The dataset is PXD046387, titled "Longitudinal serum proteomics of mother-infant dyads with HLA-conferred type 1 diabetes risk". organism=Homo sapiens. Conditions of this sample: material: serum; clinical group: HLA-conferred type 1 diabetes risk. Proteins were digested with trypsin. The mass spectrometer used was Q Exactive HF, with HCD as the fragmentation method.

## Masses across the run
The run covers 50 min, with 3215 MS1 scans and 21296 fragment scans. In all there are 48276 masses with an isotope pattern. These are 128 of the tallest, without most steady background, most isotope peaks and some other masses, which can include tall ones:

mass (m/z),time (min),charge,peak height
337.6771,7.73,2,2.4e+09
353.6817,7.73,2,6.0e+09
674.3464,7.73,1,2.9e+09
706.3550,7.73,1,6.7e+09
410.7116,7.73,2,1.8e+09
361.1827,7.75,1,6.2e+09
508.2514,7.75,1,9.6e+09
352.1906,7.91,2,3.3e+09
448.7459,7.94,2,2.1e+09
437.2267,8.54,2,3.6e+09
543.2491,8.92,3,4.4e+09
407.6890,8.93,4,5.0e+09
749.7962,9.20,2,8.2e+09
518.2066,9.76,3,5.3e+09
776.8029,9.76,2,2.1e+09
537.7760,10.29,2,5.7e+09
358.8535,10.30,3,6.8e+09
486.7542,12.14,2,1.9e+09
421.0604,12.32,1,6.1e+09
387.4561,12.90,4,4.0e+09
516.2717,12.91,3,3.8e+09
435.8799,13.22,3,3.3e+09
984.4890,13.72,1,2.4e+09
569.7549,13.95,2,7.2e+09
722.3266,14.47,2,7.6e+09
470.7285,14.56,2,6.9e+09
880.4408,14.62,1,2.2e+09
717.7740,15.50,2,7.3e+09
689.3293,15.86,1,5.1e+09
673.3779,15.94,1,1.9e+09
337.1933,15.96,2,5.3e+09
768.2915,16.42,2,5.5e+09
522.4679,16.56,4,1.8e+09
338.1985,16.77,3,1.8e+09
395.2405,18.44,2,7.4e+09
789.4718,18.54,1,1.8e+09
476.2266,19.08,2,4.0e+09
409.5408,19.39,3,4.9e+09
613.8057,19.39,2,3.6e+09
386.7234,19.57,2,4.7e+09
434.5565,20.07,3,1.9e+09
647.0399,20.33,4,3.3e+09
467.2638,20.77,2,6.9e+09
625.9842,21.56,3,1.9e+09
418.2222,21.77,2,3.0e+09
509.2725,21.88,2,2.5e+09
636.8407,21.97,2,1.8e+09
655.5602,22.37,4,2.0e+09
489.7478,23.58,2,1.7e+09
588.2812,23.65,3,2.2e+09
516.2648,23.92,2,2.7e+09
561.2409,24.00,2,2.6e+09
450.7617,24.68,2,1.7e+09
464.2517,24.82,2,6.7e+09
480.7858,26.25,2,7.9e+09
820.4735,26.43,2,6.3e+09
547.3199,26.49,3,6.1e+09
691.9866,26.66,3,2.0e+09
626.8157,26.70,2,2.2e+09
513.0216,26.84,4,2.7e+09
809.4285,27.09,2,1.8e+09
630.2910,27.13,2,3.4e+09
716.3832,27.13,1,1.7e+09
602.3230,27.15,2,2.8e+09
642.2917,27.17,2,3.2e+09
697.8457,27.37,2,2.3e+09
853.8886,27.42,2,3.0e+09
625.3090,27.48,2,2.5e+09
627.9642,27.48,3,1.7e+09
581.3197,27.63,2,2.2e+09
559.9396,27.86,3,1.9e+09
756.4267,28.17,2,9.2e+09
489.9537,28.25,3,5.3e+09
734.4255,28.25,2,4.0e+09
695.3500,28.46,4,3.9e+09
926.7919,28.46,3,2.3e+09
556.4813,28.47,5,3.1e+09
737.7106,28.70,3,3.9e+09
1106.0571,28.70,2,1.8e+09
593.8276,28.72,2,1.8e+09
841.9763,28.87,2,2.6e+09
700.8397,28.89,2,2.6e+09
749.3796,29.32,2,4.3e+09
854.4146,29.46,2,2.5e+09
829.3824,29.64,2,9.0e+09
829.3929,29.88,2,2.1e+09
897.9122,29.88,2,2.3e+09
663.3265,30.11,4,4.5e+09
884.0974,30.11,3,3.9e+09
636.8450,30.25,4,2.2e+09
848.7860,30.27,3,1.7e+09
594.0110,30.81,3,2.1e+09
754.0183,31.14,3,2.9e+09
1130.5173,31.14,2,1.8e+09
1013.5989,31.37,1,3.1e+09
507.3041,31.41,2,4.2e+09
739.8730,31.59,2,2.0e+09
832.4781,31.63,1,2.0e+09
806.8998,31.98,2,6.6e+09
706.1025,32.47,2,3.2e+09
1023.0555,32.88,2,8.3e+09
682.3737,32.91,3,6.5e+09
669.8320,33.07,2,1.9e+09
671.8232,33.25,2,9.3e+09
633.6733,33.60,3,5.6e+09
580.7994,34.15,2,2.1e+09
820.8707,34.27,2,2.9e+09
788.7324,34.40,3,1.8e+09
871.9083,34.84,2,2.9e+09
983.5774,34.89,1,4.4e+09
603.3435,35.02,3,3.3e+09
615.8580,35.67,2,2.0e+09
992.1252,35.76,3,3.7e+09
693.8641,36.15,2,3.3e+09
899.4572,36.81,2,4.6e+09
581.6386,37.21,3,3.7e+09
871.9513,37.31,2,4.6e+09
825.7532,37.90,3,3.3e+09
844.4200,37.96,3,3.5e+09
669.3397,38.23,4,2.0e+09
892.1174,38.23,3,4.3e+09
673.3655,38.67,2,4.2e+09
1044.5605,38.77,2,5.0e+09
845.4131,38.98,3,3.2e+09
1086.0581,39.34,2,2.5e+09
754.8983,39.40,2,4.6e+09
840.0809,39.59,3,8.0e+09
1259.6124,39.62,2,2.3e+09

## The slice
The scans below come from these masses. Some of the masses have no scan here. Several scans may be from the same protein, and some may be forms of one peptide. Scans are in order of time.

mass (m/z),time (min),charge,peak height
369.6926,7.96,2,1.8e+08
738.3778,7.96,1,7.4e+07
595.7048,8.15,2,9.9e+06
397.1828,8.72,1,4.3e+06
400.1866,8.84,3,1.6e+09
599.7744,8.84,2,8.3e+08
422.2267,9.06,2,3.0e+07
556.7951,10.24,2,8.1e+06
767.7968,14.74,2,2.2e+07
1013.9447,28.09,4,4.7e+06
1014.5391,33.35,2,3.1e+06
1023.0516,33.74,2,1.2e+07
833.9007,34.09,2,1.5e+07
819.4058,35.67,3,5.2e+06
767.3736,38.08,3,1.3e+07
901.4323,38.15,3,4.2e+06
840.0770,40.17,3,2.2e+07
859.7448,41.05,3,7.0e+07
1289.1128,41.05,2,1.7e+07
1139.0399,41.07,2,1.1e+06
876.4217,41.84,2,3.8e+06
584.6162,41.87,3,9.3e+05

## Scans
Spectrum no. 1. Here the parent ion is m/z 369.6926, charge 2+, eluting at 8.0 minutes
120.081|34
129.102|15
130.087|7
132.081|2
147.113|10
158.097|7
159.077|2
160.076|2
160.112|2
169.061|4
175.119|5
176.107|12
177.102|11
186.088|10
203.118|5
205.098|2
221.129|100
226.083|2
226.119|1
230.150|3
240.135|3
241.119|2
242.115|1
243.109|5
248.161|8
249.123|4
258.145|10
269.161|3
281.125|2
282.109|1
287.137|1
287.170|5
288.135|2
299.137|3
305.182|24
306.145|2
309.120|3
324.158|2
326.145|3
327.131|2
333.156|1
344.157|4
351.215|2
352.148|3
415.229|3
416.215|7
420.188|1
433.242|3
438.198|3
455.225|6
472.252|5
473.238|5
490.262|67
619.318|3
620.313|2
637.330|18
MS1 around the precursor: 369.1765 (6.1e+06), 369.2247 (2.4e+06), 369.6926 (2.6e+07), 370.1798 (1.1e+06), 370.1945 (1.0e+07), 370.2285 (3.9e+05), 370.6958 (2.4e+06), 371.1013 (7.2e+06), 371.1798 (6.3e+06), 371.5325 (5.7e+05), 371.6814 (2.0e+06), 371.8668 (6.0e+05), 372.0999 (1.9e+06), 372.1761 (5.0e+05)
Potential peptides:
- TFGQGTK (near certain, 99%)
From: Immunoglobulin kappa joining 1 (IGKJ1, A0A0A0MT89)
Peak assignments: 120.081 [imm F]; 129.102 [y1-H2O]; 130.087 [y1-NH3]; 147.113 [y1]; 159.077 [internal GT]; 177.102 [internal FG-CO]; 186.088 [internal GQ]; 205.098 [internal FG]; 221.129 [a2]; 230.150 [y2-H2O]; 243.109 [internal GQG]; 248.161 [y2]; 249.123 [b2]; 287.137 [internal QGT]; 287.170 [y3-H2O]; 288.135 [b3-H2O]; 305.182 [y3]; 306.145 [b3]; 333.156 [internal FGQ]; 344.157 [internal GQGT]; 415.229 [y4-H2O]; 416.215 [y4-NH3]; 433.242 [y4]; 472.252 [y5-H2O]; 473.238 [y5-NH3]; 490.262 [y5]; 619.318 [y6-H2O]; 637.330 [y6]

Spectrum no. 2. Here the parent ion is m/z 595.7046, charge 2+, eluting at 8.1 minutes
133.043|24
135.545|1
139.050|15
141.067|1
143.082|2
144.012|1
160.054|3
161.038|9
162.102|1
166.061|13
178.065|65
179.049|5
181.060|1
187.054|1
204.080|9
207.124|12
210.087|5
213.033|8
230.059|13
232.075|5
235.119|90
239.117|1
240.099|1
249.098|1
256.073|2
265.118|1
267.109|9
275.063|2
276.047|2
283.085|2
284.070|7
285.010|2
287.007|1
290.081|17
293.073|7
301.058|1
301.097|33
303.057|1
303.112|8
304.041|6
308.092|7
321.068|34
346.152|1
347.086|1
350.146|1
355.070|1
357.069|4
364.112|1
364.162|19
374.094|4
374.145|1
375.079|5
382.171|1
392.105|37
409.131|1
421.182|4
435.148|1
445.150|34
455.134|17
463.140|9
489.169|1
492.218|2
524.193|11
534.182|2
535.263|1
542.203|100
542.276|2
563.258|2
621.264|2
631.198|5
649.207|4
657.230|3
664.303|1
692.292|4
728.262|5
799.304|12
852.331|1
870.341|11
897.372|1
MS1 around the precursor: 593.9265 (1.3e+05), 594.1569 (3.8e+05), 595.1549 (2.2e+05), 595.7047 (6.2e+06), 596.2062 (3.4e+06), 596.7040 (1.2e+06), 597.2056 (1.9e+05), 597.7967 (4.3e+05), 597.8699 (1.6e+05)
Potential peptides:
- C[+57.0215]C[+57.0215]AAADPHEC[+57.0215] (near certain, 99%)
From: Albumin (ALB, P02768)
Peak assignments: 133.043 [a1]; 143.082 [internal AA]; 161.038 [y1-H2O]; 179.049 [y1]; 204.080 [internal C[+57.0215]A-CO]; 207.124 [internal PH-CO]; 232.075 [internal C[+57.0215]A]; 235.119 [internal PH]; 249.098 [internal HE-H2O]; 267.109 [internal HE]; 290.081 [y2-H2O]; 293.073 [a2]; 303.057 [b2-H2O]; 303.112 [internal C[+57.0215]AA]; 308.092 [y2]; 321.068 [b2]; 346.152 [internal PHE-H2O]; 350.146 [internal DPH]; 364.112 [a3]; 364.162 [internal PHE]; 374.094 [b3-H2O]; 392.105 [b3]; 421.182 [internal ADPH]; 435.148 [a4]; 445.150 [y3]; 463.140 [b4]; 524.193 [y4-H2O]; 534.182 [b5]; 542.203 [y4]; 631.198 [b6-H2O]; 649.207 [b6]; 657.230 [y5]; 728.262 [y6]; 799.304 [y7]; 852.331 [y8-H2O]; 870.341 [y8]

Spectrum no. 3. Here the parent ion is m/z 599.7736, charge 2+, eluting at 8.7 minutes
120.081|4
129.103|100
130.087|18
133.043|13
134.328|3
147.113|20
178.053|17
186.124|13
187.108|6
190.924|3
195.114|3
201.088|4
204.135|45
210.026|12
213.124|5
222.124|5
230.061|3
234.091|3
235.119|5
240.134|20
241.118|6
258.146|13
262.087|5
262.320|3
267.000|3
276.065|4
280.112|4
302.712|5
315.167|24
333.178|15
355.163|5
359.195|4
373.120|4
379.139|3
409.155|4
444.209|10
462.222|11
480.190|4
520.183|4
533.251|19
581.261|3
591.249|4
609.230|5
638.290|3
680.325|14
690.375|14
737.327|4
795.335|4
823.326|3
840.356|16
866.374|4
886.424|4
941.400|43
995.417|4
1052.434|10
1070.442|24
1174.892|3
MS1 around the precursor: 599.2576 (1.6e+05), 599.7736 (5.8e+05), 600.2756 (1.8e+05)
Potential peptides:
- KETC[+57.0215]FAEEGK (near certain, 99%)
From: Albumin (ALB, P02768)
Peak assignments: 120.081 [imm F]; 129.103 [y1-H2O]; 130.087 [y1-NH3]; 133.043 [imm C(cam)]; 147.113 [y1]; 186.124 [y2-H2O]; 187.108 [y2-NH3]; 201.088 [internal AE]; 204.135 [y2]; 234.091 [internal TC[+57.0215]-CO]; 240.134 [b2-H2O]; 241.118 [b2-NH3]; 258.146 [b2]; 262.087 [internal TC[+57.0215]]; 315.167 [y3-H2O]; 333.178 [y3]; 359.195 [b3]; 409.155 [internal TC[+57.0215]F]; 444.209 [y4-H2O]; 462.222 [y4]; 480.190 [internal TC[+57.0215]FA]; 533.251 [y5]; 680.325 [y6]; 737.327 [b6]; 823.326 [y7-NH3]; 840.356 [y7]; 866.374 [b7]; 941.400 [y8]; 995.417 [b8]; 1052.434 [b9]; 1070.442 [y9]

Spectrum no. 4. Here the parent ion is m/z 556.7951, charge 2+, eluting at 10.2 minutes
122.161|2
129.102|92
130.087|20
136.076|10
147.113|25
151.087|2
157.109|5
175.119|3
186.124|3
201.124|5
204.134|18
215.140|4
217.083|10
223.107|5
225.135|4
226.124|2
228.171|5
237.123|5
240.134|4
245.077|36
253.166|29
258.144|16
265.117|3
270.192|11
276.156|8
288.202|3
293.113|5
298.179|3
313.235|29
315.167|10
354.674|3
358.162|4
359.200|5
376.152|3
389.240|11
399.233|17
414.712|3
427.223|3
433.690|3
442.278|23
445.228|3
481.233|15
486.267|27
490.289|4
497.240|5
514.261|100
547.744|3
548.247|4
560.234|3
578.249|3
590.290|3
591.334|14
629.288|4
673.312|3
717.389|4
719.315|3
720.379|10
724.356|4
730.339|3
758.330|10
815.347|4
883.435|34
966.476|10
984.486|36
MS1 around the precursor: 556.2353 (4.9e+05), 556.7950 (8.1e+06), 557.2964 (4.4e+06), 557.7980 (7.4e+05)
Potential peptides:
- KTYETTLEK (near certain, 99%)
From: Albumin (ALB, P02768)
Peak assignments: 129.102 [y1-H2O]; 130.087 [y1-NH3]; 136.076 [imm Y]; 147.113 [y1]; 258.144 [y2-H2O]; 276.156 [y2]; 389.240 [y3]; 445.228 [internal ETTL]; 490.289 [y4]; 591.334 [y5]; 720.379 [y6]; 724.356 [b6]; 883.435 [y7]; 966.476 [b8]; 984.486 [y8]

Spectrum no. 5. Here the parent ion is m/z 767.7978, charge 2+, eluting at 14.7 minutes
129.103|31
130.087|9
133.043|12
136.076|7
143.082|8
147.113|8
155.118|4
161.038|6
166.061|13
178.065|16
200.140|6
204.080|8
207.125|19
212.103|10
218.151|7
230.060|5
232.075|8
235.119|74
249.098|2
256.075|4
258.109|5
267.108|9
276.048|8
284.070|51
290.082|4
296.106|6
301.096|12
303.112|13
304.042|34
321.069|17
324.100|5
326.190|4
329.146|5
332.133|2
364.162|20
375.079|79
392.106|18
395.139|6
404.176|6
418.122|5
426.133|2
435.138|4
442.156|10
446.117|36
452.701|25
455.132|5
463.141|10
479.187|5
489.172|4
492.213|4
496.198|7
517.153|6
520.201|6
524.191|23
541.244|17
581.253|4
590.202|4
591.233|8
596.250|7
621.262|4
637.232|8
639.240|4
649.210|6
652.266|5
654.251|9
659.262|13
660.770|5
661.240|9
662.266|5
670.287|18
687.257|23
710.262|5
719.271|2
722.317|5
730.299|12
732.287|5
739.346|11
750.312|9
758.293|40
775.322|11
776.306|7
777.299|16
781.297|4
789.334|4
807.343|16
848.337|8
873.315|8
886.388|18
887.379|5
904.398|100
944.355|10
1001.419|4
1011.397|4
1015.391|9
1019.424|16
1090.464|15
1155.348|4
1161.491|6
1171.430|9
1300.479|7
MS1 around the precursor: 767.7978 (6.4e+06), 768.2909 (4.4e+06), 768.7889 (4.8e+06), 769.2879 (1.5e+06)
Potential peptides: no reliable match

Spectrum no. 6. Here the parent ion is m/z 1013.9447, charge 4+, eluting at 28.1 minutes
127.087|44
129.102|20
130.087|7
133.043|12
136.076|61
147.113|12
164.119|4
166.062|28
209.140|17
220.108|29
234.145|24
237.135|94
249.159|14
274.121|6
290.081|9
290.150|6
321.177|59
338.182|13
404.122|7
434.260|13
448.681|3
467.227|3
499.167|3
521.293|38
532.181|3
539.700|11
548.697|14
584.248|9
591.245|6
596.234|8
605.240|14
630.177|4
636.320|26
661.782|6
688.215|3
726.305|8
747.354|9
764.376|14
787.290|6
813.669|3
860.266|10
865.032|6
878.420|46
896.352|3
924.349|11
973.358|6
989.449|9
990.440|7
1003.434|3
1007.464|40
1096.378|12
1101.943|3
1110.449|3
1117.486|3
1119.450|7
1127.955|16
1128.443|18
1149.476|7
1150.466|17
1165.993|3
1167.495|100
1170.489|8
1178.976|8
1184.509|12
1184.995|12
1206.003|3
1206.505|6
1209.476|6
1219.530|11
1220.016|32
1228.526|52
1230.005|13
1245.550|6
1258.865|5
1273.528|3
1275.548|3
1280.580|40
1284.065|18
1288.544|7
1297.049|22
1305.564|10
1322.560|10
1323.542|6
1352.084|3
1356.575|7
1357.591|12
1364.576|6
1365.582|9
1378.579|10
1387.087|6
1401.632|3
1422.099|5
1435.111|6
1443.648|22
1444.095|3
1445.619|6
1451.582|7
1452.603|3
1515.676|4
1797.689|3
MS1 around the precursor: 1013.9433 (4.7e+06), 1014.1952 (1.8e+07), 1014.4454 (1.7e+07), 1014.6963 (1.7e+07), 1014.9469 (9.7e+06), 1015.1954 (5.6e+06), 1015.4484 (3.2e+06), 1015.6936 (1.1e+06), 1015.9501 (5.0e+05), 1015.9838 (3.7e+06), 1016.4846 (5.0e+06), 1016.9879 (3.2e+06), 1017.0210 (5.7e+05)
Potential peptides: no peptide assigned

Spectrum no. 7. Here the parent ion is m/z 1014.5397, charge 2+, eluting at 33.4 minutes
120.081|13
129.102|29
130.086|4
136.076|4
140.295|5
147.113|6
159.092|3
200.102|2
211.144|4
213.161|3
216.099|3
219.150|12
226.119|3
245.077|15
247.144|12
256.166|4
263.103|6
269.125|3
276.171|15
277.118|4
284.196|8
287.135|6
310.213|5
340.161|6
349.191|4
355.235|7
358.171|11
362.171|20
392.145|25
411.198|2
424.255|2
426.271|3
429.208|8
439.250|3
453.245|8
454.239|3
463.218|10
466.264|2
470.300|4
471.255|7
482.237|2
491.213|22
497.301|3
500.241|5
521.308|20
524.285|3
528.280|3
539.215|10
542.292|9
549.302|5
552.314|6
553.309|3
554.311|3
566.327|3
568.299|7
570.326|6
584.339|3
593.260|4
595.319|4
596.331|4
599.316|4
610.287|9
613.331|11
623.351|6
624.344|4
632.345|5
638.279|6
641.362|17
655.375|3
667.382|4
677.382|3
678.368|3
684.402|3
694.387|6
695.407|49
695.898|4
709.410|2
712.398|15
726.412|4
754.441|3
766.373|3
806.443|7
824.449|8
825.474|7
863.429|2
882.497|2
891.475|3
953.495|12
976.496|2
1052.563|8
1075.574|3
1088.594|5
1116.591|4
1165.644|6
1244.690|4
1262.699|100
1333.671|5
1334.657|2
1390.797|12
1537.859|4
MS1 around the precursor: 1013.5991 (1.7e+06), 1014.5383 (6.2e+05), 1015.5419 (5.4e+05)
Potential peptides:
- VFDEFKPLVEEPQN[-17.0265]LIK (toss-up, 60%)
- VFDEFKPLVEEPQ[-17.0265]NLIK (long shot, 10%)
From: Albumin (ALB, P02768), if the peptide is right
Peak assignments for the first candidate: 120.081 [imm F]; 129.102 [y1-H2O]; 130.086 [y1-NH3]; 147.113 [y1]; 211.144 [internal PL]; 213.161 [internal LV]; 219.150 [a2]; 226.119 [internal PQ]; 245.077 [internal DE]; 247.144 [b2]; 263.103 [internal FD]; 276.171 [internal FK]; 277.118 [internal EF]; 310.213 [internal PLV]; 362.171 [b3]; 392.145 [internal FDE]; 463.218 [a4]; 470.300 [y4]; 491.213 [b4]; 539.215 [internal FDEF]; 549.302 [internal PQN[-17.0265]LI]; 568.299 [internal PLVEE]; 610.287 [a5]; 638.279 [b5]; 695.407 [y6]; 695.898 [y12++]; 766.373 [b6]; 806.443 [y7-H2O]; 824.449 [y7]; 863.429 [b7]; 891.475 [y15++]; 953.495 [y8]; 1052.563 [y9]; 1075.574 [b9]; 1165.644 [y10]; 1244.690 [y11-H2O]; 1262.699 [y11]; 1333.671 [b11]; 1390.797 [y12]; 1537.859 [y13]

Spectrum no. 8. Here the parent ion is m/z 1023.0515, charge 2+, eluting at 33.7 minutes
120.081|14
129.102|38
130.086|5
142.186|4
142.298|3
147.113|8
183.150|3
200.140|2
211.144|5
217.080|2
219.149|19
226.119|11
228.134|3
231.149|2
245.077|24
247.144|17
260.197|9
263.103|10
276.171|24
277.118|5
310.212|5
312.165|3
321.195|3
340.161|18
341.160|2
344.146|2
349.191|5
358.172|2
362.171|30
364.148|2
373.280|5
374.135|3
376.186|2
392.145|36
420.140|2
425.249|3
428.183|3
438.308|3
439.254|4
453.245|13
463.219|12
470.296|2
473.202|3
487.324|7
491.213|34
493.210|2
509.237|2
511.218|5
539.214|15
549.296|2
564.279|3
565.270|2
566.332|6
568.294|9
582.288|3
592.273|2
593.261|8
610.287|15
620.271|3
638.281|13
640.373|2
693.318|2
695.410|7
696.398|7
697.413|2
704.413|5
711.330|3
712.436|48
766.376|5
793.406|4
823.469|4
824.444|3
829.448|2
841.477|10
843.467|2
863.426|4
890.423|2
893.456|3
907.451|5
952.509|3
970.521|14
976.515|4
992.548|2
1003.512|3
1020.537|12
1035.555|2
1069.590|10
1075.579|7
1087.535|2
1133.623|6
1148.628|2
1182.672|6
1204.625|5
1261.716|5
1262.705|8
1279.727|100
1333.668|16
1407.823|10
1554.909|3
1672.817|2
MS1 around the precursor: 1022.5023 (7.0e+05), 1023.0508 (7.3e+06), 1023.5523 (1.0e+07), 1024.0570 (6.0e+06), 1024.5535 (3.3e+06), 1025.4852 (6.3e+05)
Potential peptides:
- VFDEFKPLVEEPQNLIK (near certain, 99%)
From: Albumin (ALB, P02768)
Peak assignments: 120.081 [imm F]; 129.102 [y1-H2O]; 130.086 [y1-NH3]; 147.113 [y1]; 183.150 [internal PL-CO]; 200.140 [internal NL-CO]; 211.144 [internal PL]; 217.080 [internal DE-CO]; 219.149 [a2]; 226.119 [internal PQ]; 228.134 [internal NL]; 245.077 [internal DE]; 247.144 [b2]; 260.197 [y2]; 263.103 [internal FD]; 276.171 [internal FK]; 277.118 [internal EF]; 310.212 [internal PLV]; 340.161 [internal PQN]; 362.171 [b3]; 373.280 [y3]; 374.135 [internal FDE-H2O]; 392.145 [internal FDE]; 438.308 [internal KPLV]; 439.254 [internal PLVE]; 453.245 [internal PQNL]; 463.219 [a4]; 470.296 [y4-NH3]; 473.202 [b4-H2O]; 487.324 [y4]; 491.213 [b4]; 539.214 [internal FDEF]; 566.332 [internal PQNLI]; 568.294 [internal PLVEE]; 610.287 [a5]; 620.271 [b5-H2O]; 638.281 [b5]; 640.373 [y11++]; 695.410 [y6-NH3]; 704.413 [y12++]; 712.436 [y6]; 766.376 [b6]; 823.469 [y7-H2O]; 824.444 [y7-NH3]; 841.477 [y7]; 863.426 [b7]; 893.456 [b15++]; 952.509 [y8-H2O]; 970.521 [y8]; 976.515 [b8]; 1069.590 [y9]; 1075.579 [b9]; 1182.672 [y10]; 1204.625 [b10]; 1261.716 [y11-H2O]; 1262.705 [y11-NH3]; 1279.727 [y11]; 1333.668 [b11]; 1407.823 [y12]; 1672.817 [b14]

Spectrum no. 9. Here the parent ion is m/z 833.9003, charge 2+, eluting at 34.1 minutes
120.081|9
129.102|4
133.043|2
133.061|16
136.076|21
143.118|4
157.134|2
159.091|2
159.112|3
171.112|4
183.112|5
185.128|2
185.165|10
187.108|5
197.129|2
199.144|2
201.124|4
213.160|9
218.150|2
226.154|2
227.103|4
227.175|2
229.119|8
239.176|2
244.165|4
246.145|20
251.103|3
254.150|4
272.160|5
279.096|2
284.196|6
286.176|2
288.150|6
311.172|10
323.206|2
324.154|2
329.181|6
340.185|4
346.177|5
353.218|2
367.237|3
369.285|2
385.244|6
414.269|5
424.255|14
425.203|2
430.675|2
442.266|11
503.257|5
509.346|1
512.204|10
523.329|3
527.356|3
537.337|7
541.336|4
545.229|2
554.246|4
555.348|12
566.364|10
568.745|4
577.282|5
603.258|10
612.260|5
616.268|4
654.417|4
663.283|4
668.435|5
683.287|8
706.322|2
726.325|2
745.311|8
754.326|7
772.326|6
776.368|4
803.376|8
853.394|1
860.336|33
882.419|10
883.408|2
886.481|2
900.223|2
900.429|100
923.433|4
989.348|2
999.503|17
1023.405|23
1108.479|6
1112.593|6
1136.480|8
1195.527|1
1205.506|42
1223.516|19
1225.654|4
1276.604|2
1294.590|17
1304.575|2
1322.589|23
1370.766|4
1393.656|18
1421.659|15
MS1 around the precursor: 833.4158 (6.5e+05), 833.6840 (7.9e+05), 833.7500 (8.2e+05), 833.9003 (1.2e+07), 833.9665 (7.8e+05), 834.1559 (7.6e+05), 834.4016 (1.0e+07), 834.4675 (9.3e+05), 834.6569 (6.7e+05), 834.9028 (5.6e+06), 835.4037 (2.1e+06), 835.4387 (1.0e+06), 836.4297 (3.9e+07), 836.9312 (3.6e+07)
Potential peptides:
- RMPC[+57.0215]AEDYLSVVLN (near certain, 99%)
From: Albumin (ALB, P02768)
Peak assignments: 133.043 [imm C(cam)]; 133.061 [y1]; 136.076 [imm Y]; 229.119 [y2-NH3]; 246.145 [y2]; 286.176 [internal SVV]; 288.150 [b2]; 430.675 [b7++]; 512.204 [b8++]; 545.229 [b4]; 568.745 [b9++]; 603.258 [b10-H2O++]; 612.260 [b10++]; 616.268 [b5]; 745.311 [b6]; 860.336 [b7]; 1023.405 [b8]; 1136.480 [b9]; 1195.527 [a10]; 1205.506 [b10-H2O]; 1223.516 [b10]; 1294.590 [a11]; 1304.575 [b11-H2O]; 1322.589 [b11]; 1393.656 [a12]; 1421.659 [b12]

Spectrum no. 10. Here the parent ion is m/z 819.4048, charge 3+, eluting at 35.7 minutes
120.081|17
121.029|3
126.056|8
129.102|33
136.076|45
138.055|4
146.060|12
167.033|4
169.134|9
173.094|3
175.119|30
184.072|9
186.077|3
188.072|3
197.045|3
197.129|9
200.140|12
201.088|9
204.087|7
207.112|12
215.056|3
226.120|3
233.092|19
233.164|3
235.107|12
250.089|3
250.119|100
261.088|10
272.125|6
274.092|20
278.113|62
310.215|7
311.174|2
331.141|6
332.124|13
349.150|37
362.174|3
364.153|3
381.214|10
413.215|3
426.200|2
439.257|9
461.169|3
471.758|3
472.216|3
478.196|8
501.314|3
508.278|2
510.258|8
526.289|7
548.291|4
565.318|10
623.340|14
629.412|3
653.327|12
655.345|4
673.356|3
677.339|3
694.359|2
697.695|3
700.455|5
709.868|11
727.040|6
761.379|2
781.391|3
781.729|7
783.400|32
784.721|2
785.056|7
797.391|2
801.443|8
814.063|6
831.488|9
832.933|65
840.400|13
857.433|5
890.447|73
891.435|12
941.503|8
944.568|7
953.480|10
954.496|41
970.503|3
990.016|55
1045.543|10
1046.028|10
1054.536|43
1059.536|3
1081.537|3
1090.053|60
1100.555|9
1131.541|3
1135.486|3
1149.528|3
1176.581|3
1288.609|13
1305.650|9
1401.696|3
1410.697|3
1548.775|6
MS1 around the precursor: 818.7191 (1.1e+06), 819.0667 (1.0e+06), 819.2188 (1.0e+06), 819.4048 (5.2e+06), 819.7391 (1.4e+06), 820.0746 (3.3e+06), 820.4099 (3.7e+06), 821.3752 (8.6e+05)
Potential peptides:
- NYAEAKDVFLGMFLYEYARR (near certain, 99%)
From: Albumin (ALB, P02768)
Peak assignments: 120.081 [imm F]; 136.076 [imm Y]; 173.094 [internal AE-CO]; 175.119 [y1]; 200.140 [internal AK]; 201.088 [internal AE]; 207.112 [internal YA-CO]; 235.107 [internal YA]; 250.119 [a2]; 261.088 [b2-NH3]; 272.125 [internal AEA]; 278.113 [b2]; 331.141 [b3-H2O]; 332.124 [b3-NH3]; 349.150 [b3]; 362.174 [internal DVF]; 364.153 [internal YAE]; 461.169 [b4-NH3]; 478.196 [b4]; 548.291 [y4-NH3]; 565.318 [y4]; 653.327 [y10++]; 677.339 [y5-NH3]; 694.359 [y5]; 709.868 [y11++]; 727.040 [y18+++]; 781.391 [y19+++]; 781.729 [y19+++ isotope]; 783.400 [y12++]; 832.933 [y13++]; 840.400 [y6-NH3]; 857.433 [y6]; 890.447 [y14++]; 953.480 [y7-NH3]; 954.496 [y15++]; 970.503 [y7]; 990.016 [y16++]; 1046.028 [y17-NH3++]; 1054.536 [y17++]; 1081.537 [y18-NH3++]; 1090.053 [y18++]; 1100.555 [y8-NH3]; 1288.609 [y10-NH3]; 1305.650 [y10]; 1401.696 [y11-NH3]; 1548.775 [y12-NH3]

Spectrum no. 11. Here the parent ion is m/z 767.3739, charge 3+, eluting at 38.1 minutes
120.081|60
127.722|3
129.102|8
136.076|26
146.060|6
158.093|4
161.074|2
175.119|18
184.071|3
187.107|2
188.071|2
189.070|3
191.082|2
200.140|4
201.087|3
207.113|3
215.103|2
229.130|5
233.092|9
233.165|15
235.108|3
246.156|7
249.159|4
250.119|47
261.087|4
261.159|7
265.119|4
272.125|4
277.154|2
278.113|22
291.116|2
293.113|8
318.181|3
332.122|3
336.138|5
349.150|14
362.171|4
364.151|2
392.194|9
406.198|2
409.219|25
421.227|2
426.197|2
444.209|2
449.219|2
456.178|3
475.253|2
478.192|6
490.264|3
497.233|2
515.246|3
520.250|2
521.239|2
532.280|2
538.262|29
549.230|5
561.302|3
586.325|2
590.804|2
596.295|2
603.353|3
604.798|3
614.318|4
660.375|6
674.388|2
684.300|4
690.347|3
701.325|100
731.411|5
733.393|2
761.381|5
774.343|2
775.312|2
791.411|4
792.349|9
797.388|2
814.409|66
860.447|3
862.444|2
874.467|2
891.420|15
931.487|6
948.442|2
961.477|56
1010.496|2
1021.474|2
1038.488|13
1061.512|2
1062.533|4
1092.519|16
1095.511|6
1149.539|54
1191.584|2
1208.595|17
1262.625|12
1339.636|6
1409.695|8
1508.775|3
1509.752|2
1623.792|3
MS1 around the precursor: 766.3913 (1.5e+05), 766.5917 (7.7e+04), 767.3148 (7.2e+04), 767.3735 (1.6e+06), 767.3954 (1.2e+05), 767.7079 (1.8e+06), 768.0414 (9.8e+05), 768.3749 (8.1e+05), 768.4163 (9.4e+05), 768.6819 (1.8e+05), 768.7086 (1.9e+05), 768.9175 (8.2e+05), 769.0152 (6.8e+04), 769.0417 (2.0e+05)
Against scan 10, the neutral mass is about 156.09 Da lighter. The peaks in common include scan 10's b2, b3, b4 and y1. Moved by the same mass: scan 10's y4 to 409.219 (y3 here), y5 to 538.262 (y4 here), y6 to 701.325 (y5 here), y7 to 814.409 (y6 here), y10 to 1149.539 (y9 here).
Potential peptides:
- NYAEAKDVFLGMFLYEYAR (near certain, 99%)
From: Albumin (ALB, P02768)
Peak assignments: 120.081 [imm F]; 136.076 [imm Y]; 158.093 [y1-NH3]; 161.074 [internal GM-CO]; 175.119 [y1]; 187.107 [internal DV-CO]; 189.070 [internal GM]; 200.140 [internal AK]; 201.087 [internal AE]; 207.113 [internal YA-CO]; 215.103 [internal DV]; 229.130 [y2-NH3]; 233.165 [internal FL-CO]; 235.108 [internal YA]; 246.156 [y2]; 249.159 [internal LY-CO]; 250.119 [a2]; 261.087 [b2-NH3]; 261.159 [internal FL]; 265.119 [internal YE-CO]; 272.125 [internal AEA]; 277.154 [internal LY]; 278.113 [b2]; 293.113 [internal YE]; 318.181 [internal FLG]; 332.122 [b3-NH3]; 336.138 [internal GMF]; 349.150 [b3]; 362.171 [internal DVF]; 364.151 [internal YAE]; 392.194 [y3-NH3]; 406.198 [internal LYE]; 409.219 [y3]; 444.209 [internal EAKD]; 449.219 [internal FLGM]; 456.178 [internal YEY]; 475.253 [internal DVFL]; 478.192 [b4]; 490.264 [internal KDVF]; 520.250 [y4-H2O]; 521.239 [y4-NH3]; 538.262 [y4]; 549.230 [b5]; 604.798 [b11++]; 684.300 [y5-NH3]; 701.325 [y5]; 774.343 [b7-H2O]; 792.349 [b7]; 797.388 [y6-NH3]; 814.409 [y6]; 891.420 [b8]; 961.477 [y7]; 1010.496 [a9]; 1038.488 [b9]; 1092.519 [y8]; 1149.539 [y9]; 1208.595 [b11]; 1262.625 [y10]; 1339.636 [b12]; 1409.695 [y11]; 1623.792 [y13]

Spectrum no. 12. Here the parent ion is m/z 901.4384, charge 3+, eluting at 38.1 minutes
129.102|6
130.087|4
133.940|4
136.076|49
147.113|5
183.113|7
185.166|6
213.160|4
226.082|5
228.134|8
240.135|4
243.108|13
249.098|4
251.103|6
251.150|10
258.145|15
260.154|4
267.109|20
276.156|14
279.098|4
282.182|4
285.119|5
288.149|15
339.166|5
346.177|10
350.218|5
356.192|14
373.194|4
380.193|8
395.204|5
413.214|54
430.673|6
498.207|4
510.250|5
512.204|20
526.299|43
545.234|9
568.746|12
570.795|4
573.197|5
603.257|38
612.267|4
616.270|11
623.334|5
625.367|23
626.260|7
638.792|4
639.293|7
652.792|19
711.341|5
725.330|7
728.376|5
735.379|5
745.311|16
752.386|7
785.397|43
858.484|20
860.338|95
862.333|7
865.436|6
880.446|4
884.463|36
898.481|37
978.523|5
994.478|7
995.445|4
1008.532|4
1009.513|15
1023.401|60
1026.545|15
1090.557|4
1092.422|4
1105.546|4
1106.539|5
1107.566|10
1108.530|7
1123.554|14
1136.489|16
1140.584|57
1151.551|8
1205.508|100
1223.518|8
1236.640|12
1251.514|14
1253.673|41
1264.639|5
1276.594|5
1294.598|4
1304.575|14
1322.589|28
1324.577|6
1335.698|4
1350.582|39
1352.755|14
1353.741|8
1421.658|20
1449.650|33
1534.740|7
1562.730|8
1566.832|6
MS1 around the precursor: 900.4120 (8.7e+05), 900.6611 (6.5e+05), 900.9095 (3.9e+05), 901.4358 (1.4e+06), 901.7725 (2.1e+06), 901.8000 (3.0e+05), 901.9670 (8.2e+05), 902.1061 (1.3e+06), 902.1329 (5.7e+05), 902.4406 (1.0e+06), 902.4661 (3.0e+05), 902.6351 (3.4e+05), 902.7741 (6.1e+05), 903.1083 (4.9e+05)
Relative to scan 9, this peptide measures about 1035.51 Da heavier. Recurring here: that scan's b5, b6, b7, b7++, b8, b8++, b9 and b9++.
Potential peptides:
- RMPC[+57.0215]AEDYLS[+27.9949]VVLNQLC[+57.0215]VLHEK (very likely, 85%)
From: Albumin (ALB, P02768)
Peak assignments: 129.102 [y1-H2O]; 130.087 [y1-NH3]; 136.076 [imm Y]; 147.113 [y1]; 185.166 [internal VL-CO]; 213.160 [internal VL]; 228.134 [internal LN]; 243.108 [internal NQ]; 249.098 [internal HE-H2O]; 251.103 [internal DY-CO]; 251.150 [internal LH]; 258.145 [y2-H2O]; 260.154 [a2]; 267.109 [internal HE]; 276.156 [y2]; 279.098 [internal DY]; 288.149 [b2]; 350.218 [internal VLH]; 356.192 [internal LNQ]; 380.193 [internal LHE]; 395.204 [y3-H2O]; 413.214 [y3]; 430.673 [b7++]; 510.250 [internal C[+57.0215]VLH]; 512.204 [b8++]; 526.299 [y4]; 545.234 [b4]; 568.746 [b9++]; 570.795 [y9++]; 573.197 [internal PC[+57.0215]AED]; 616.270 [b5]; 625.367 [y5]; 626.260 [b10++]; 725.330 [b12++]; 745.311 [b6]; 785.397 [y6]; 860.338 [b7]; 898.481 [y7]; 1008.532 [y8-H2O]; 1009.513 [y8-NH3]; 1023.401 [b8]; 1026.545 [y8]; 1123.554 [y9-NH3]; 1136.489 [b9]; 1140.584 [y9]; 1223.518 [a10]; 1236.640 [y10-NH3]; 1251.514 [b10]; 1253.673 [y10]; 1322.589 [a11]; 1335.698 [y11-NH3]; 1350.582 [b11]; 1421.658 [a12]; 1449.650 [b12]; 1534.740 [a13]; 1562.730 [b13]; 1566.832 [y13]

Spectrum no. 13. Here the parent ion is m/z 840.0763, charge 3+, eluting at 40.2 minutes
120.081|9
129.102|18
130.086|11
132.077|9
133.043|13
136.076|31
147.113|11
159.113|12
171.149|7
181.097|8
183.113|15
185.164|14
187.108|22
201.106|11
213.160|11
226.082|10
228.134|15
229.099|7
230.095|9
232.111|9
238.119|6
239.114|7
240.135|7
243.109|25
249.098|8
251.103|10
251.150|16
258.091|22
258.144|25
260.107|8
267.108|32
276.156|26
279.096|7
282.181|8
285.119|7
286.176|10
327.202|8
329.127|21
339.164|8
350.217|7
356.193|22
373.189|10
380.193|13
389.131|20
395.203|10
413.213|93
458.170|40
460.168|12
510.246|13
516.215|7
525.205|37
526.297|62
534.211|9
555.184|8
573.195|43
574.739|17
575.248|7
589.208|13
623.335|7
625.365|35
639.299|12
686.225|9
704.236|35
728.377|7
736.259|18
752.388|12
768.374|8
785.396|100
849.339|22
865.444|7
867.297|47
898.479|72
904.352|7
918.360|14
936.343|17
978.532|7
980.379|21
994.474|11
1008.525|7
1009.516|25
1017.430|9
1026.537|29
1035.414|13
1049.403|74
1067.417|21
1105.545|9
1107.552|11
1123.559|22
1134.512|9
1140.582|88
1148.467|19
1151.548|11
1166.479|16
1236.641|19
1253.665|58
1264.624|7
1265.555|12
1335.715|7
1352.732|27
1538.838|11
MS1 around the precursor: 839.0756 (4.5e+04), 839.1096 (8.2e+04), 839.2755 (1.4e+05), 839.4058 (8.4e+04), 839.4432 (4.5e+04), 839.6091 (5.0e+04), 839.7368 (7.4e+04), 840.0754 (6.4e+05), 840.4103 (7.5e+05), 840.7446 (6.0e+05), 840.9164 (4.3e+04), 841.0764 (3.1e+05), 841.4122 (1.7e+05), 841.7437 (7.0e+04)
Compared with scan 12, the neutral mass is about 184.09 Da lighter. The peaks in common include that scan's y3, y4, y5, y6, y7, y8, y9 and y10. Shifted by that mass: that scan's b10 to 1067.417 (b9 here), b11 to 1166.479 (b10 here), b12 to 1265.555 (b11 here).
Potential peptides:
- MPC[+57.0215]AEDYLSVVLNQLC[+57.0215]VLHEK (toss-up, 60%)
- PMC[+57.0215]AEDYLSVVLNQLC[+57.0215]VLHEK (toss-up, 40%)
From: Albumin (ALB, P02768), if the peptide is right
Peak assignments for the first candidate: 129.102 [y1-H2O]; 130.086 [y1-NH3]; 133.043 [imm C(cam)]; 136.076 [imm Y]; 147.113 [y1]; 159.113 [internal SV-CO]; 185.164 [internal VL-CO]; 187.108 [internal SV]; 201.106 [a2]; 213.160 [internal VL]; 228.134 [internal LN]; 229.099 [b2]; 230.095 [internal PC[+57.0215]-CO]; 232.111 [internal C[+57.0215]V-CO]; 239.114 [internal HE-CO]; 243.109 [internal NQ]; 249.098 [internal HE-H2O]; 251.103 [internal DY-CO]; 251.150 [internal LH]; 258.091 [internal PC[+57.0215]]; 258.144 [y2-H2O]; 260.107 [internal C[+57.0215]V]; 267.108 [internal HE]; 276.156 [y2]; 279.096 [internal DY]; 286.176 [internal SVV]; 327.202 [internal VLN]; 329.127 [internal PC[+57.0215]A]; 350.217 [internal VLH]; 356.193 [internal LNQ]; 373.189 [internal LC[+57.0215]V]; 380.193 [internal LHE]; 389.131 [b3]; 395.203 [y3-H2O]; 413.213 [y3]; 458.170 [internal PC[+57.0215]AE]; 460.168 [b4]; 510.246 [internal C[+57.0215]VLH]; 526.297 [y4]; 573.195 [internal PC[+57.0215]AED]; 589.208 [b5]; 625.365 [y5]; 686.225 [b6-H2O]; 704.236 [b6]; 736.259 [internal PC[+57.0215]AEDY]; 768.374 [y6-NH3]; 785.396 [y6]; 867.297 [b7]; 898.479 [y7]; 980.379 [b8]; 1008.525 [y8-H2O]; 1009.516 [y8-NH3]; 1026.537 [y8]; 1049.403 [b9-H2O]; 1067.417 [b9]; 1123.559 [y9-NH3]; 1140.582 [y9]; 1148.467 [b10-H2O]; 1166.479 [b10]; 1236.641 [y10-NH3]; 1253.665 [y10]; 1265.555 [b11]; 1335.715 [y11-NH3]; 1352.732 [y11]; 1538.838 [y13]

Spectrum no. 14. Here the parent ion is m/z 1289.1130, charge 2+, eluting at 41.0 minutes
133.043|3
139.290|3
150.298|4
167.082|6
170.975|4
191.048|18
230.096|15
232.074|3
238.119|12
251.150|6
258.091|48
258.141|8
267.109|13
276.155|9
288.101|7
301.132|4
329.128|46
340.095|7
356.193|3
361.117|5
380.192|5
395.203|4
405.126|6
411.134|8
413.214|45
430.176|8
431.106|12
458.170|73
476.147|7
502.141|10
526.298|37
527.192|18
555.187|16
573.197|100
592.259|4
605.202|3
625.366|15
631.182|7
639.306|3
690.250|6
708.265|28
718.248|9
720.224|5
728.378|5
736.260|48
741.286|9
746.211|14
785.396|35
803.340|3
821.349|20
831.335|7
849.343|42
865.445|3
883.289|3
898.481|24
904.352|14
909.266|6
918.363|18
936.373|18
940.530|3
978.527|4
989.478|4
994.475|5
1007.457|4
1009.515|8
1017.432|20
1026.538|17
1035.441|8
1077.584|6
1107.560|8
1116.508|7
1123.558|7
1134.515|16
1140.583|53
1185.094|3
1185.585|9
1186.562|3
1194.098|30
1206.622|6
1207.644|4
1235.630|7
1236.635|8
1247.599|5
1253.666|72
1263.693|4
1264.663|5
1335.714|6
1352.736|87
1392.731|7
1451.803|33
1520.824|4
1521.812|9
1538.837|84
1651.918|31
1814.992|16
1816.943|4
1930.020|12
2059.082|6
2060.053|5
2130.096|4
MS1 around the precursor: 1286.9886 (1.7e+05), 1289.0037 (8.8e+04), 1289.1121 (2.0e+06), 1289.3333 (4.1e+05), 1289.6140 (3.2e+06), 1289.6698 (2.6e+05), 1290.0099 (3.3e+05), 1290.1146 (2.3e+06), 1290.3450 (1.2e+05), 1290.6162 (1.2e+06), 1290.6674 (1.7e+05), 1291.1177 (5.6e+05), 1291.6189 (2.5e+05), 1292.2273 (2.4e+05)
Relative to scan 12, the neutral mass is about 125.08 Da lighter. Recurring here: that scan's y3, y4, y5, y6, y7, y8, y9 and y10.
Potential peptides:
- [+43.0058]-M[+15.9949]PC[+57.0215]AEDYLSVVLNQLC[+57.0215]VLHEK (very likely, 90%)
From: Albumin (ALB, P02768)
Peak assignments: 133.043 [imm C(cam)]; 191.048 [b1]; 230.096 [internal PC[+57.0215]-CO]; 232.074 [internal C[+57.0215]A]; 251.150 [internal LH]; 258.091 [internal PC[+57.0215]]; 267.109 [internal HE]; 276.155 [y2]; 288.101 [b2]; 329.128 [internal PC[+57.0215]A]; 356.193 [internal LNQ]; 361.117 [internal C[+57.0215]AE]; 380.192 [internal LHE]; 395.203 [y3-H2O]; 413.214 [y3]; 458.170 [internal PC[+57.0215]AE]; 476.147 [internal C[+57.0215]AED]; 526.298 [y4]; 573.197 [internal PC[+57.0215]AED]; 625.366 [y5]; 736.260 [internal PC[+57.0215]AEDY]; 785.396 [y6]; 898.481 [y7]; 1009.515 [y8-NH3]; 1026.538 [y8]; 1123.558 [y9-NH3]; 1140.583 [y9]; 1185.094 [y20-H2O++]; 1185.585 [y20-NH3++]; 1194.098 [y20++]; 1236.635 [y10-NH3]; 1253.666 [y10]; 1335.714 [y11-NH3]; 1352.736 [y11]; 1451.803 [y12]; 1520.824 [y13-H2O]; 1521.812 [y13-NH3]; 1538.837 [y13]; 1651.918 [y14]; 1814.992 [y15]; 1930.020 [y16]; 2130.096 [y18]

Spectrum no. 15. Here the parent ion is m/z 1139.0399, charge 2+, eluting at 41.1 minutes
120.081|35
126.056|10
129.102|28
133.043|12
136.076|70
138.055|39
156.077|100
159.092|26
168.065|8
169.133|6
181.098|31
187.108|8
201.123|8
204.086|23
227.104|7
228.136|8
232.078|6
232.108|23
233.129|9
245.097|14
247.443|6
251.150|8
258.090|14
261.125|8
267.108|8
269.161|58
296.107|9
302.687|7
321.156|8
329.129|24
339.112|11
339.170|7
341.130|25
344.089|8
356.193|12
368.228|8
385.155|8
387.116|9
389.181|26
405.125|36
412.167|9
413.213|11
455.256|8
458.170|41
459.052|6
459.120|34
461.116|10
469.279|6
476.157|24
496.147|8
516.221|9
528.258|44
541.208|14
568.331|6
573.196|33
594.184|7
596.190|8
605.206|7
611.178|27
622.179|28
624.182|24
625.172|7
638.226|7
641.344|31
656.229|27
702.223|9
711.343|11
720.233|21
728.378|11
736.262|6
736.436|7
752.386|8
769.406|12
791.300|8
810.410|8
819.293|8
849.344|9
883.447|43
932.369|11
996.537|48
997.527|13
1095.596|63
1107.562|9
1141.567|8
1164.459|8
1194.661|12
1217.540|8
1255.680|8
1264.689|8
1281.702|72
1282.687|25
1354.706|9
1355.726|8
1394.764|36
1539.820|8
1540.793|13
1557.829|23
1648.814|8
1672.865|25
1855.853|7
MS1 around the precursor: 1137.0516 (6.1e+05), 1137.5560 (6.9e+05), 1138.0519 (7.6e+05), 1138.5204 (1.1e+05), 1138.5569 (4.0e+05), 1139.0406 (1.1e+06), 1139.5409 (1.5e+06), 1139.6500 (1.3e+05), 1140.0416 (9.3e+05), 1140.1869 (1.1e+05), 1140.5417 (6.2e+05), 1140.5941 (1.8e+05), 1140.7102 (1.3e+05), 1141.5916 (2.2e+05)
Potential peptides:
- M[+15.9949]PC[+57.0215]AEDYLSVVLNQLC[+57.0215]VLH (very likely, 90%)
- MP[+15.9949]C[+57.0215]AEDYLSVVLNQLC[+57.0215]VLH (long shot, 5%)
From: Albumin (ALB, P02768)
Peak assignments for the first candidate: 133.043 [imm C(cam)]; 136.076 [imm Y]; 156.077 [y1]; 181.098 [b2-CH4SO]; 187.108 [internal SV]; 201.123 [internal LS]; 228.136 [internal LN]; 245.097 [b2]; 251.150 [y2-H2O]; 258.090 [internal PC[+57.0215]]; 269.161 [y2]; 329.129 [internal PC[+57.0215]A]; 341.130 [b3-CH4SO]; 356.193 [internal LNQ]; 368.228 [y3]; 387.116 [b3-H2O]; 405.125 [b3]; 412.167 [b4-CH4SO]; 458.170 [internal PC[+57.0215]AE]; 469.279 [internal LNQL]; 476.157 [b4]; 516.221 [internal NQLC[+57.0215]]; 528.258 [y4]; 541.208 [b5-CH4SO]; 573.196 [internal PC[+57.0215]AED]; 605.206 [b5]; 641.344 [y5]; 702.223 [b6-H2O]; 720.233 [b6]; 736.262 [internal PC[+57.0215]AEDY]; 752.386 [y6-NH3]; 769.406 [y6]; 819.293 [b7-CH4SO]; 883.447 [y7]; 996.537 [y8]; 1095.596 [y9]; 1164.459 [b10-H2O]; 1194.661 [y10]; 1264.689 [y11-NH3]; 1281.702 [y11]; 1394.764 [y12]; 1539.820 [y13-H2O]; 1540.793 [y13-NH3]; 1557.829 [y13]; 1672.865 [y14]

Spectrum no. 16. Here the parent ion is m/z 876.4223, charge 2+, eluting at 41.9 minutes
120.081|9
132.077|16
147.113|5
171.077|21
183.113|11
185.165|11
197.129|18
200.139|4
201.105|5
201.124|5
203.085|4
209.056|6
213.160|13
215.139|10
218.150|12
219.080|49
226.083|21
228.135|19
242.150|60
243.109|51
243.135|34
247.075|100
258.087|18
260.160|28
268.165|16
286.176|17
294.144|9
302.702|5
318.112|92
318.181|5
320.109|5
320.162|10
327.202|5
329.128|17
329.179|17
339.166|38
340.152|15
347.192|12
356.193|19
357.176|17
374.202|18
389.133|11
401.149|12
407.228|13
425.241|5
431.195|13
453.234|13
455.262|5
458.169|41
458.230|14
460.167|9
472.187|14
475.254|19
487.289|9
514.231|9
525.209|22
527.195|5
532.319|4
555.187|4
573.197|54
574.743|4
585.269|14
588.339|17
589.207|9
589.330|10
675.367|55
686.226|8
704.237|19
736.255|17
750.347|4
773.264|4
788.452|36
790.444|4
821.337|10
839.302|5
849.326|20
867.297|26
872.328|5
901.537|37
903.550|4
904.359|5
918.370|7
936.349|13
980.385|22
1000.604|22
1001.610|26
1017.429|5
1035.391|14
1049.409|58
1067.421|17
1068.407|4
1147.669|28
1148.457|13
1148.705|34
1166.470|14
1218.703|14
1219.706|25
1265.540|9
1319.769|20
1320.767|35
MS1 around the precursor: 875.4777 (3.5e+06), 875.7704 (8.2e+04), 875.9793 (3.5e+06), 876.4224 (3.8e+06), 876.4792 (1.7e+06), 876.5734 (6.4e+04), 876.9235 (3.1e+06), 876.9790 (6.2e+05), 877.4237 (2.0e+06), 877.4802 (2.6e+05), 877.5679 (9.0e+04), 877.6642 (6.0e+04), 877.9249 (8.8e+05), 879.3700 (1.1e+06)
Potential peptides:
- MPC[+57.0215]AEDYLSVVLNQL (near certain, 99%)
From: Albumin (ALB, P02768)
Peak assignments: 201.105 [a2]; 242.150 [y2-H2O]; 243.135 [y2-NH3]; 260.160 [y2]; 356.193 [y3-H2O]; 357.176 [y3-NH3]; 374.202 [y3]; 389.133 [b3]; 460.167 [b4]; 487.289 [y4]; 589.207 [b5]; 686.226 [b6-H2O]; 704.237 [b6]; 839.302 [a7]; 867.297 [b7]; 980.385 [b8]; 1049.409 [b9-H2O]; 1067.421 [b9]; 1148.457 [b10-H2O]; 1166.470 [b10]; 1265.540 [b11]

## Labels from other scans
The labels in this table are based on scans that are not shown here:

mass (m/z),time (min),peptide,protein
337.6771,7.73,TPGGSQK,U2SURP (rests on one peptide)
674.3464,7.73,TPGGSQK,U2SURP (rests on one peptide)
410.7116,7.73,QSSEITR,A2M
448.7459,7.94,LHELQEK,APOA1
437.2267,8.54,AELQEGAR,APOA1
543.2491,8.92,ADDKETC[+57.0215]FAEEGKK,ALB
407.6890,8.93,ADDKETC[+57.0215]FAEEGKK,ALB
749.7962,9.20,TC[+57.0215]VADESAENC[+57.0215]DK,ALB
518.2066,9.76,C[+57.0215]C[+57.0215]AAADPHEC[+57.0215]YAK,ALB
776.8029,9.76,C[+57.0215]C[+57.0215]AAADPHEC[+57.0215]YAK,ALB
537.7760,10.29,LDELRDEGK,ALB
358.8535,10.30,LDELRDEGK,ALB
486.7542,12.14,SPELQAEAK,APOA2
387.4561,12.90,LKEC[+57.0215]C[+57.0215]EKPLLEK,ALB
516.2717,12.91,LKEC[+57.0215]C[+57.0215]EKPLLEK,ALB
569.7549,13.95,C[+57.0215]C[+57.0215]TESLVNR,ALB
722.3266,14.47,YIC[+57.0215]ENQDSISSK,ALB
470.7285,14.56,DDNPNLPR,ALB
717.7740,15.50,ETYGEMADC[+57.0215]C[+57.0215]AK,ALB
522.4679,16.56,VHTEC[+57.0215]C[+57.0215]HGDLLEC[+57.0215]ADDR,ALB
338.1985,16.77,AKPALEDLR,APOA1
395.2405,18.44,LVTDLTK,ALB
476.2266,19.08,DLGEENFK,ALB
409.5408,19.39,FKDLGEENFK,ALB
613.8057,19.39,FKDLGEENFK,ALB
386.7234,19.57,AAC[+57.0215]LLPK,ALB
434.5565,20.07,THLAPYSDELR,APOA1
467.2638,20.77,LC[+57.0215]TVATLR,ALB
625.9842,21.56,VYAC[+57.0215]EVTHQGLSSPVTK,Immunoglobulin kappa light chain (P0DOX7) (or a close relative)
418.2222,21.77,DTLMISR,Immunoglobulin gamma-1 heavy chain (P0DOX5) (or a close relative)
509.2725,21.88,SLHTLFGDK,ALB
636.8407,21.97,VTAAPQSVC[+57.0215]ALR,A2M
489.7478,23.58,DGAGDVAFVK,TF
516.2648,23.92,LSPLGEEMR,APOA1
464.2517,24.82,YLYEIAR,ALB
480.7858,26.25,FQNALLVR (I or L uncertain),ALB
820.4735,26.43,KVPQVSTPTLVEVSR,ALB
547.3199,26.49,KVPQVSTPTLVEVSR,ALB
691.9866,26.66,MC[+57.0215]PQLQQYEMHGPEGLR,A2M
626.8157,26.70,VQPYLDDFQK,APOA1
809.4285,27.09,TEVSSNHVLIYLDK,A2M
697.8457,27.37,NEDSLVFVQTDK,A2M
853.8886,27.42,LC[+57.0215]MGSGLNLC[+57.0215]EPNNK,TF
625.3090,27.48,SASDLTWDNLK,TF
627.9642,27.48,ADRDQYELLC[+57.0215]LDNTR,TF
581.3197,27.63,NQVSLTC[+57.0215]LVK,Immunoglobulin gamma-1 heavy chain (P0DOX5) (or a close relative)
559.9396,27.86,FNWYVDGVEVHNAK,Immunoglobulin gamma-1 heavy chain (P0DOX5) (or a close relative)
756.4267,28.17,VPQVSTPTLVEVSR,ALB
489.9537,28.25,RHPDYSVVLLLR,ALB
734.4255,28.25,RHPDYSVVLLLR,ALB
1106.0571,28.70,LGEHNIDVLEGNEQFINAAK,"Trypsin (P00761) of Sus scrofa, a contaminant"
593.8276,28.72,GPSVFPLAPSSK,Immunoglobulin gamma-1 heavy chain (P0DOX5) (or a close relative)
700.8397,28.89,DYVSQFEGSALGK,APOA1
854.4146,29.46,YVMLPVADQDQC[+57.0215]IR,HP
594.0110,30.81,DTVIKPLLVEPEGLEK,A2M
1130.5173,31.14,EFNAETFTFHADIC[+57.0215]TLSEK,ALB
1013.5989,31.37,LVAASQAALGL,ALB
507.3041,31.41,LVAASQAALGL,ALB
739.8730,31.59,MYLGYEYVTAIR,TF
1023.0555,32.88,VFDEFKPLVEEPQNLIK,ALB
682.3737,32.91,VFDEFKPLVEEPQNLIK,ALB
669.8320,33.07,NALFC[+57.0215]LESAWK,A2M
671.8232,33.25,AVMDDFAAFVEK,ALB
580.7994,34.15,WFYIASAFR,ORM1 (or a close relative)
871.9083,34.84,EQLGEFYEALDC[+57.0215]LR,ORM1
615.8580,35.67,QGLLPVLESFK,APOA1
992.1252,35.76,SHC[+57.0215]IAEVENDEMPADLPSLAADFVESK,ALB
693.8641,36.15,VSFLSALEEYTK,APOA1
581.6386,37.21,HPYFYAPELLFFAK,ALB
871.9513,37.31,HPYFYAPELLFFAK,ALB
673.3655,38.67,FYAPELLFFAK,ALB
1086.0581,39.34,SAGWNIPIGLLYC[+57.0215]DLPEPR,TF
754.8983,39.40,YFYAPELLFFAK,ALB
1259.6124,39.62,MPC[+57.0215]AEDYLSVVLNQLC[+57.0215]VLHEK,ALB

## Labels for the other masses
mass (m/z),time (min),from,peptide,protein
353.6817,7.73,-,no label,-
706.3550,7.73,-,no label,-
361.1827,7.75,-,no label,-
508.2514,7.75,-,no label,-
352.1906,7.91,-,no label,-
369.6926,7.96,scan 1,TFGQGTK,IGKJ1
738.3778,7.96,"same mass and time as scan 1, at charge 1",TFGQGTK,IGKJ1
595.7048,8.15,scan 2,C[+57.0215]C[+57.0215]AAADPHEC[+57.0215],ALB
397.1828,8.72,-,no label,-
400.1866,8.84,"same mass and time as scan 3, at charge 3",KETC[+57.0215]FAEEGK,ALB
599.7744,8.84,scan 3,KETC[+57.0215]FAEEGK,ALB
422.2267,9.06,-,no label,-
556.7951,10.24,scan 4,KTYETTLEK,ALB
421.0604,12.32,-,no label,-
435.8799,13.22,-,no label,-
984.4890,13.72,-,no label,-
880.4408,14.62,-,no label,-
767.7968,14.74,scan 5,no label,-
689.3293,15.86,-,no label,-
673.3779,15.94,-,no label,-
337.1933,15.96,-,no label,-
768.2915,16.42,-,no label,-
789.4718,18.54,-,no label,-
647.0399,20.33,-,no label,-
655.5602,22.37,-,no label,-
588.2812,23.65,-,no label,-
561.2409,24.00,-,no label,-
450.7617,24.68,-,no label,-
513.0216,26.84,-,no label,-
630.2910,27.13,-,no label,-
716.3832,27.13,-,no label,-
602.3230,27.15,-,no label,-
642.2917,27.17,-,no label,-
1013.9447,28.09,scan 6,no label,-
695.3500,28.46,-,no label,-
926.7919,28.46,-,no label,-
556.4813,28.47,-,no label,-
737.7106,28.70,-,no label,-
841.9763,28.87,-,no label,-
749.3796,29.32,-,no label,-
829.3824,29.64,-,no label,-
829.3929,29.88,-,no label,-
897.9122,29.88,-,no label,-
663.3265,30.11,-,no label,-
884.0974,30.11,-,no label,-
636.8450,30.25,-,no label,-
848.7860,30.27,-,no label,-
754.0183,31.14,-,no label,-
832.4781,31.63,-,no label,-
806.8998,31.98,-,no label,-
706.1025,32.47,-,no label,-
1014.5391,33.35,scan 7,VFDEFKPLVEEPQN[-17.0265]LIK (uncertain),"ALB, if the peptide is right"
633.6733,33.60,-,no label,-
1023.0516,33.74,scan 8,VFDEFKPLVEEPQNLIK,ALB
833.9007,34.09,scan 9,RMPC[+57.0215]AEDYLSVVLN,ALB
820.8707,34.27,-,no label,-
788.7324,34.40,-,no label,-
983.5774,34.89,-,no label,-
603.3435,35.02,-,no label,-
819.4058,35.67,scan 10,NYAEAKDVFLGMFLYEYARR,ALB
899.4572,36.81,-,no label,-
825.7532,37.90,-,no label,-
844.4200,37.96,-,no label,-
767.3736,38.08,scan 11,NYAEAKDVFLGMFLYEYAR,ALB
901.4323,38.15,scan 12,RMPC[+57.0215]AEDYLS[+27.9949]VVLNQLC[+57.0215]VLHEK,ALB
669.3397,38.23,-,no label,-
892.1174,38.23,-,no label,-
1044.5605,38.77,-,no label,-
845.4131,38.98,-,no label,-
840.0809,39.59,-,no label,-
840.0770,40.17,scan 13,MPC[+57.0215]AEDYLSVVLNQLC[+57.0215]VLHEK (uncertain),"ALB, if the peptide is right"
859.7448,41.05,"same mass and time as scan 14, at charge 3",[+43.0058]-M[+15.9949]PC[+57.0215]AEDYLSVVLNQLC[+57.0215]VLHEK,ALB
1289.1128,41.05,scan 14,[+43.0058]-M[+15.9949]PC[+57.0215]AEDYLSVVLNQLC[+57.0215]VLHEK,ALB
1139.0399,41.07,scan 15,M[+15.9949]PC[+57.0215]AEDYLSVVLNQLC[+57.0215]VLH (site uncertain),ALB
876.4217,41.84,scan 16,MPC[+57.0215]AEDYLSVVLNQL,ALB
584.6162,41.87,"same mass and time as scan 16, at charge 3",MPC[+57.0215]AEDYLSVVLNQL,ALB

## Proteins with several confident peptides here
- Scans 2, 3, 4, 8, 9, 10, 11, 12, 14, 15 and 16: 11 peptides of Albumin (ALB, P02768). These scans cover residues 342-361, 375-393, 397-413, 469-490 and 588-597 of its 609 residues. Scans 7 and 13 may belong here too.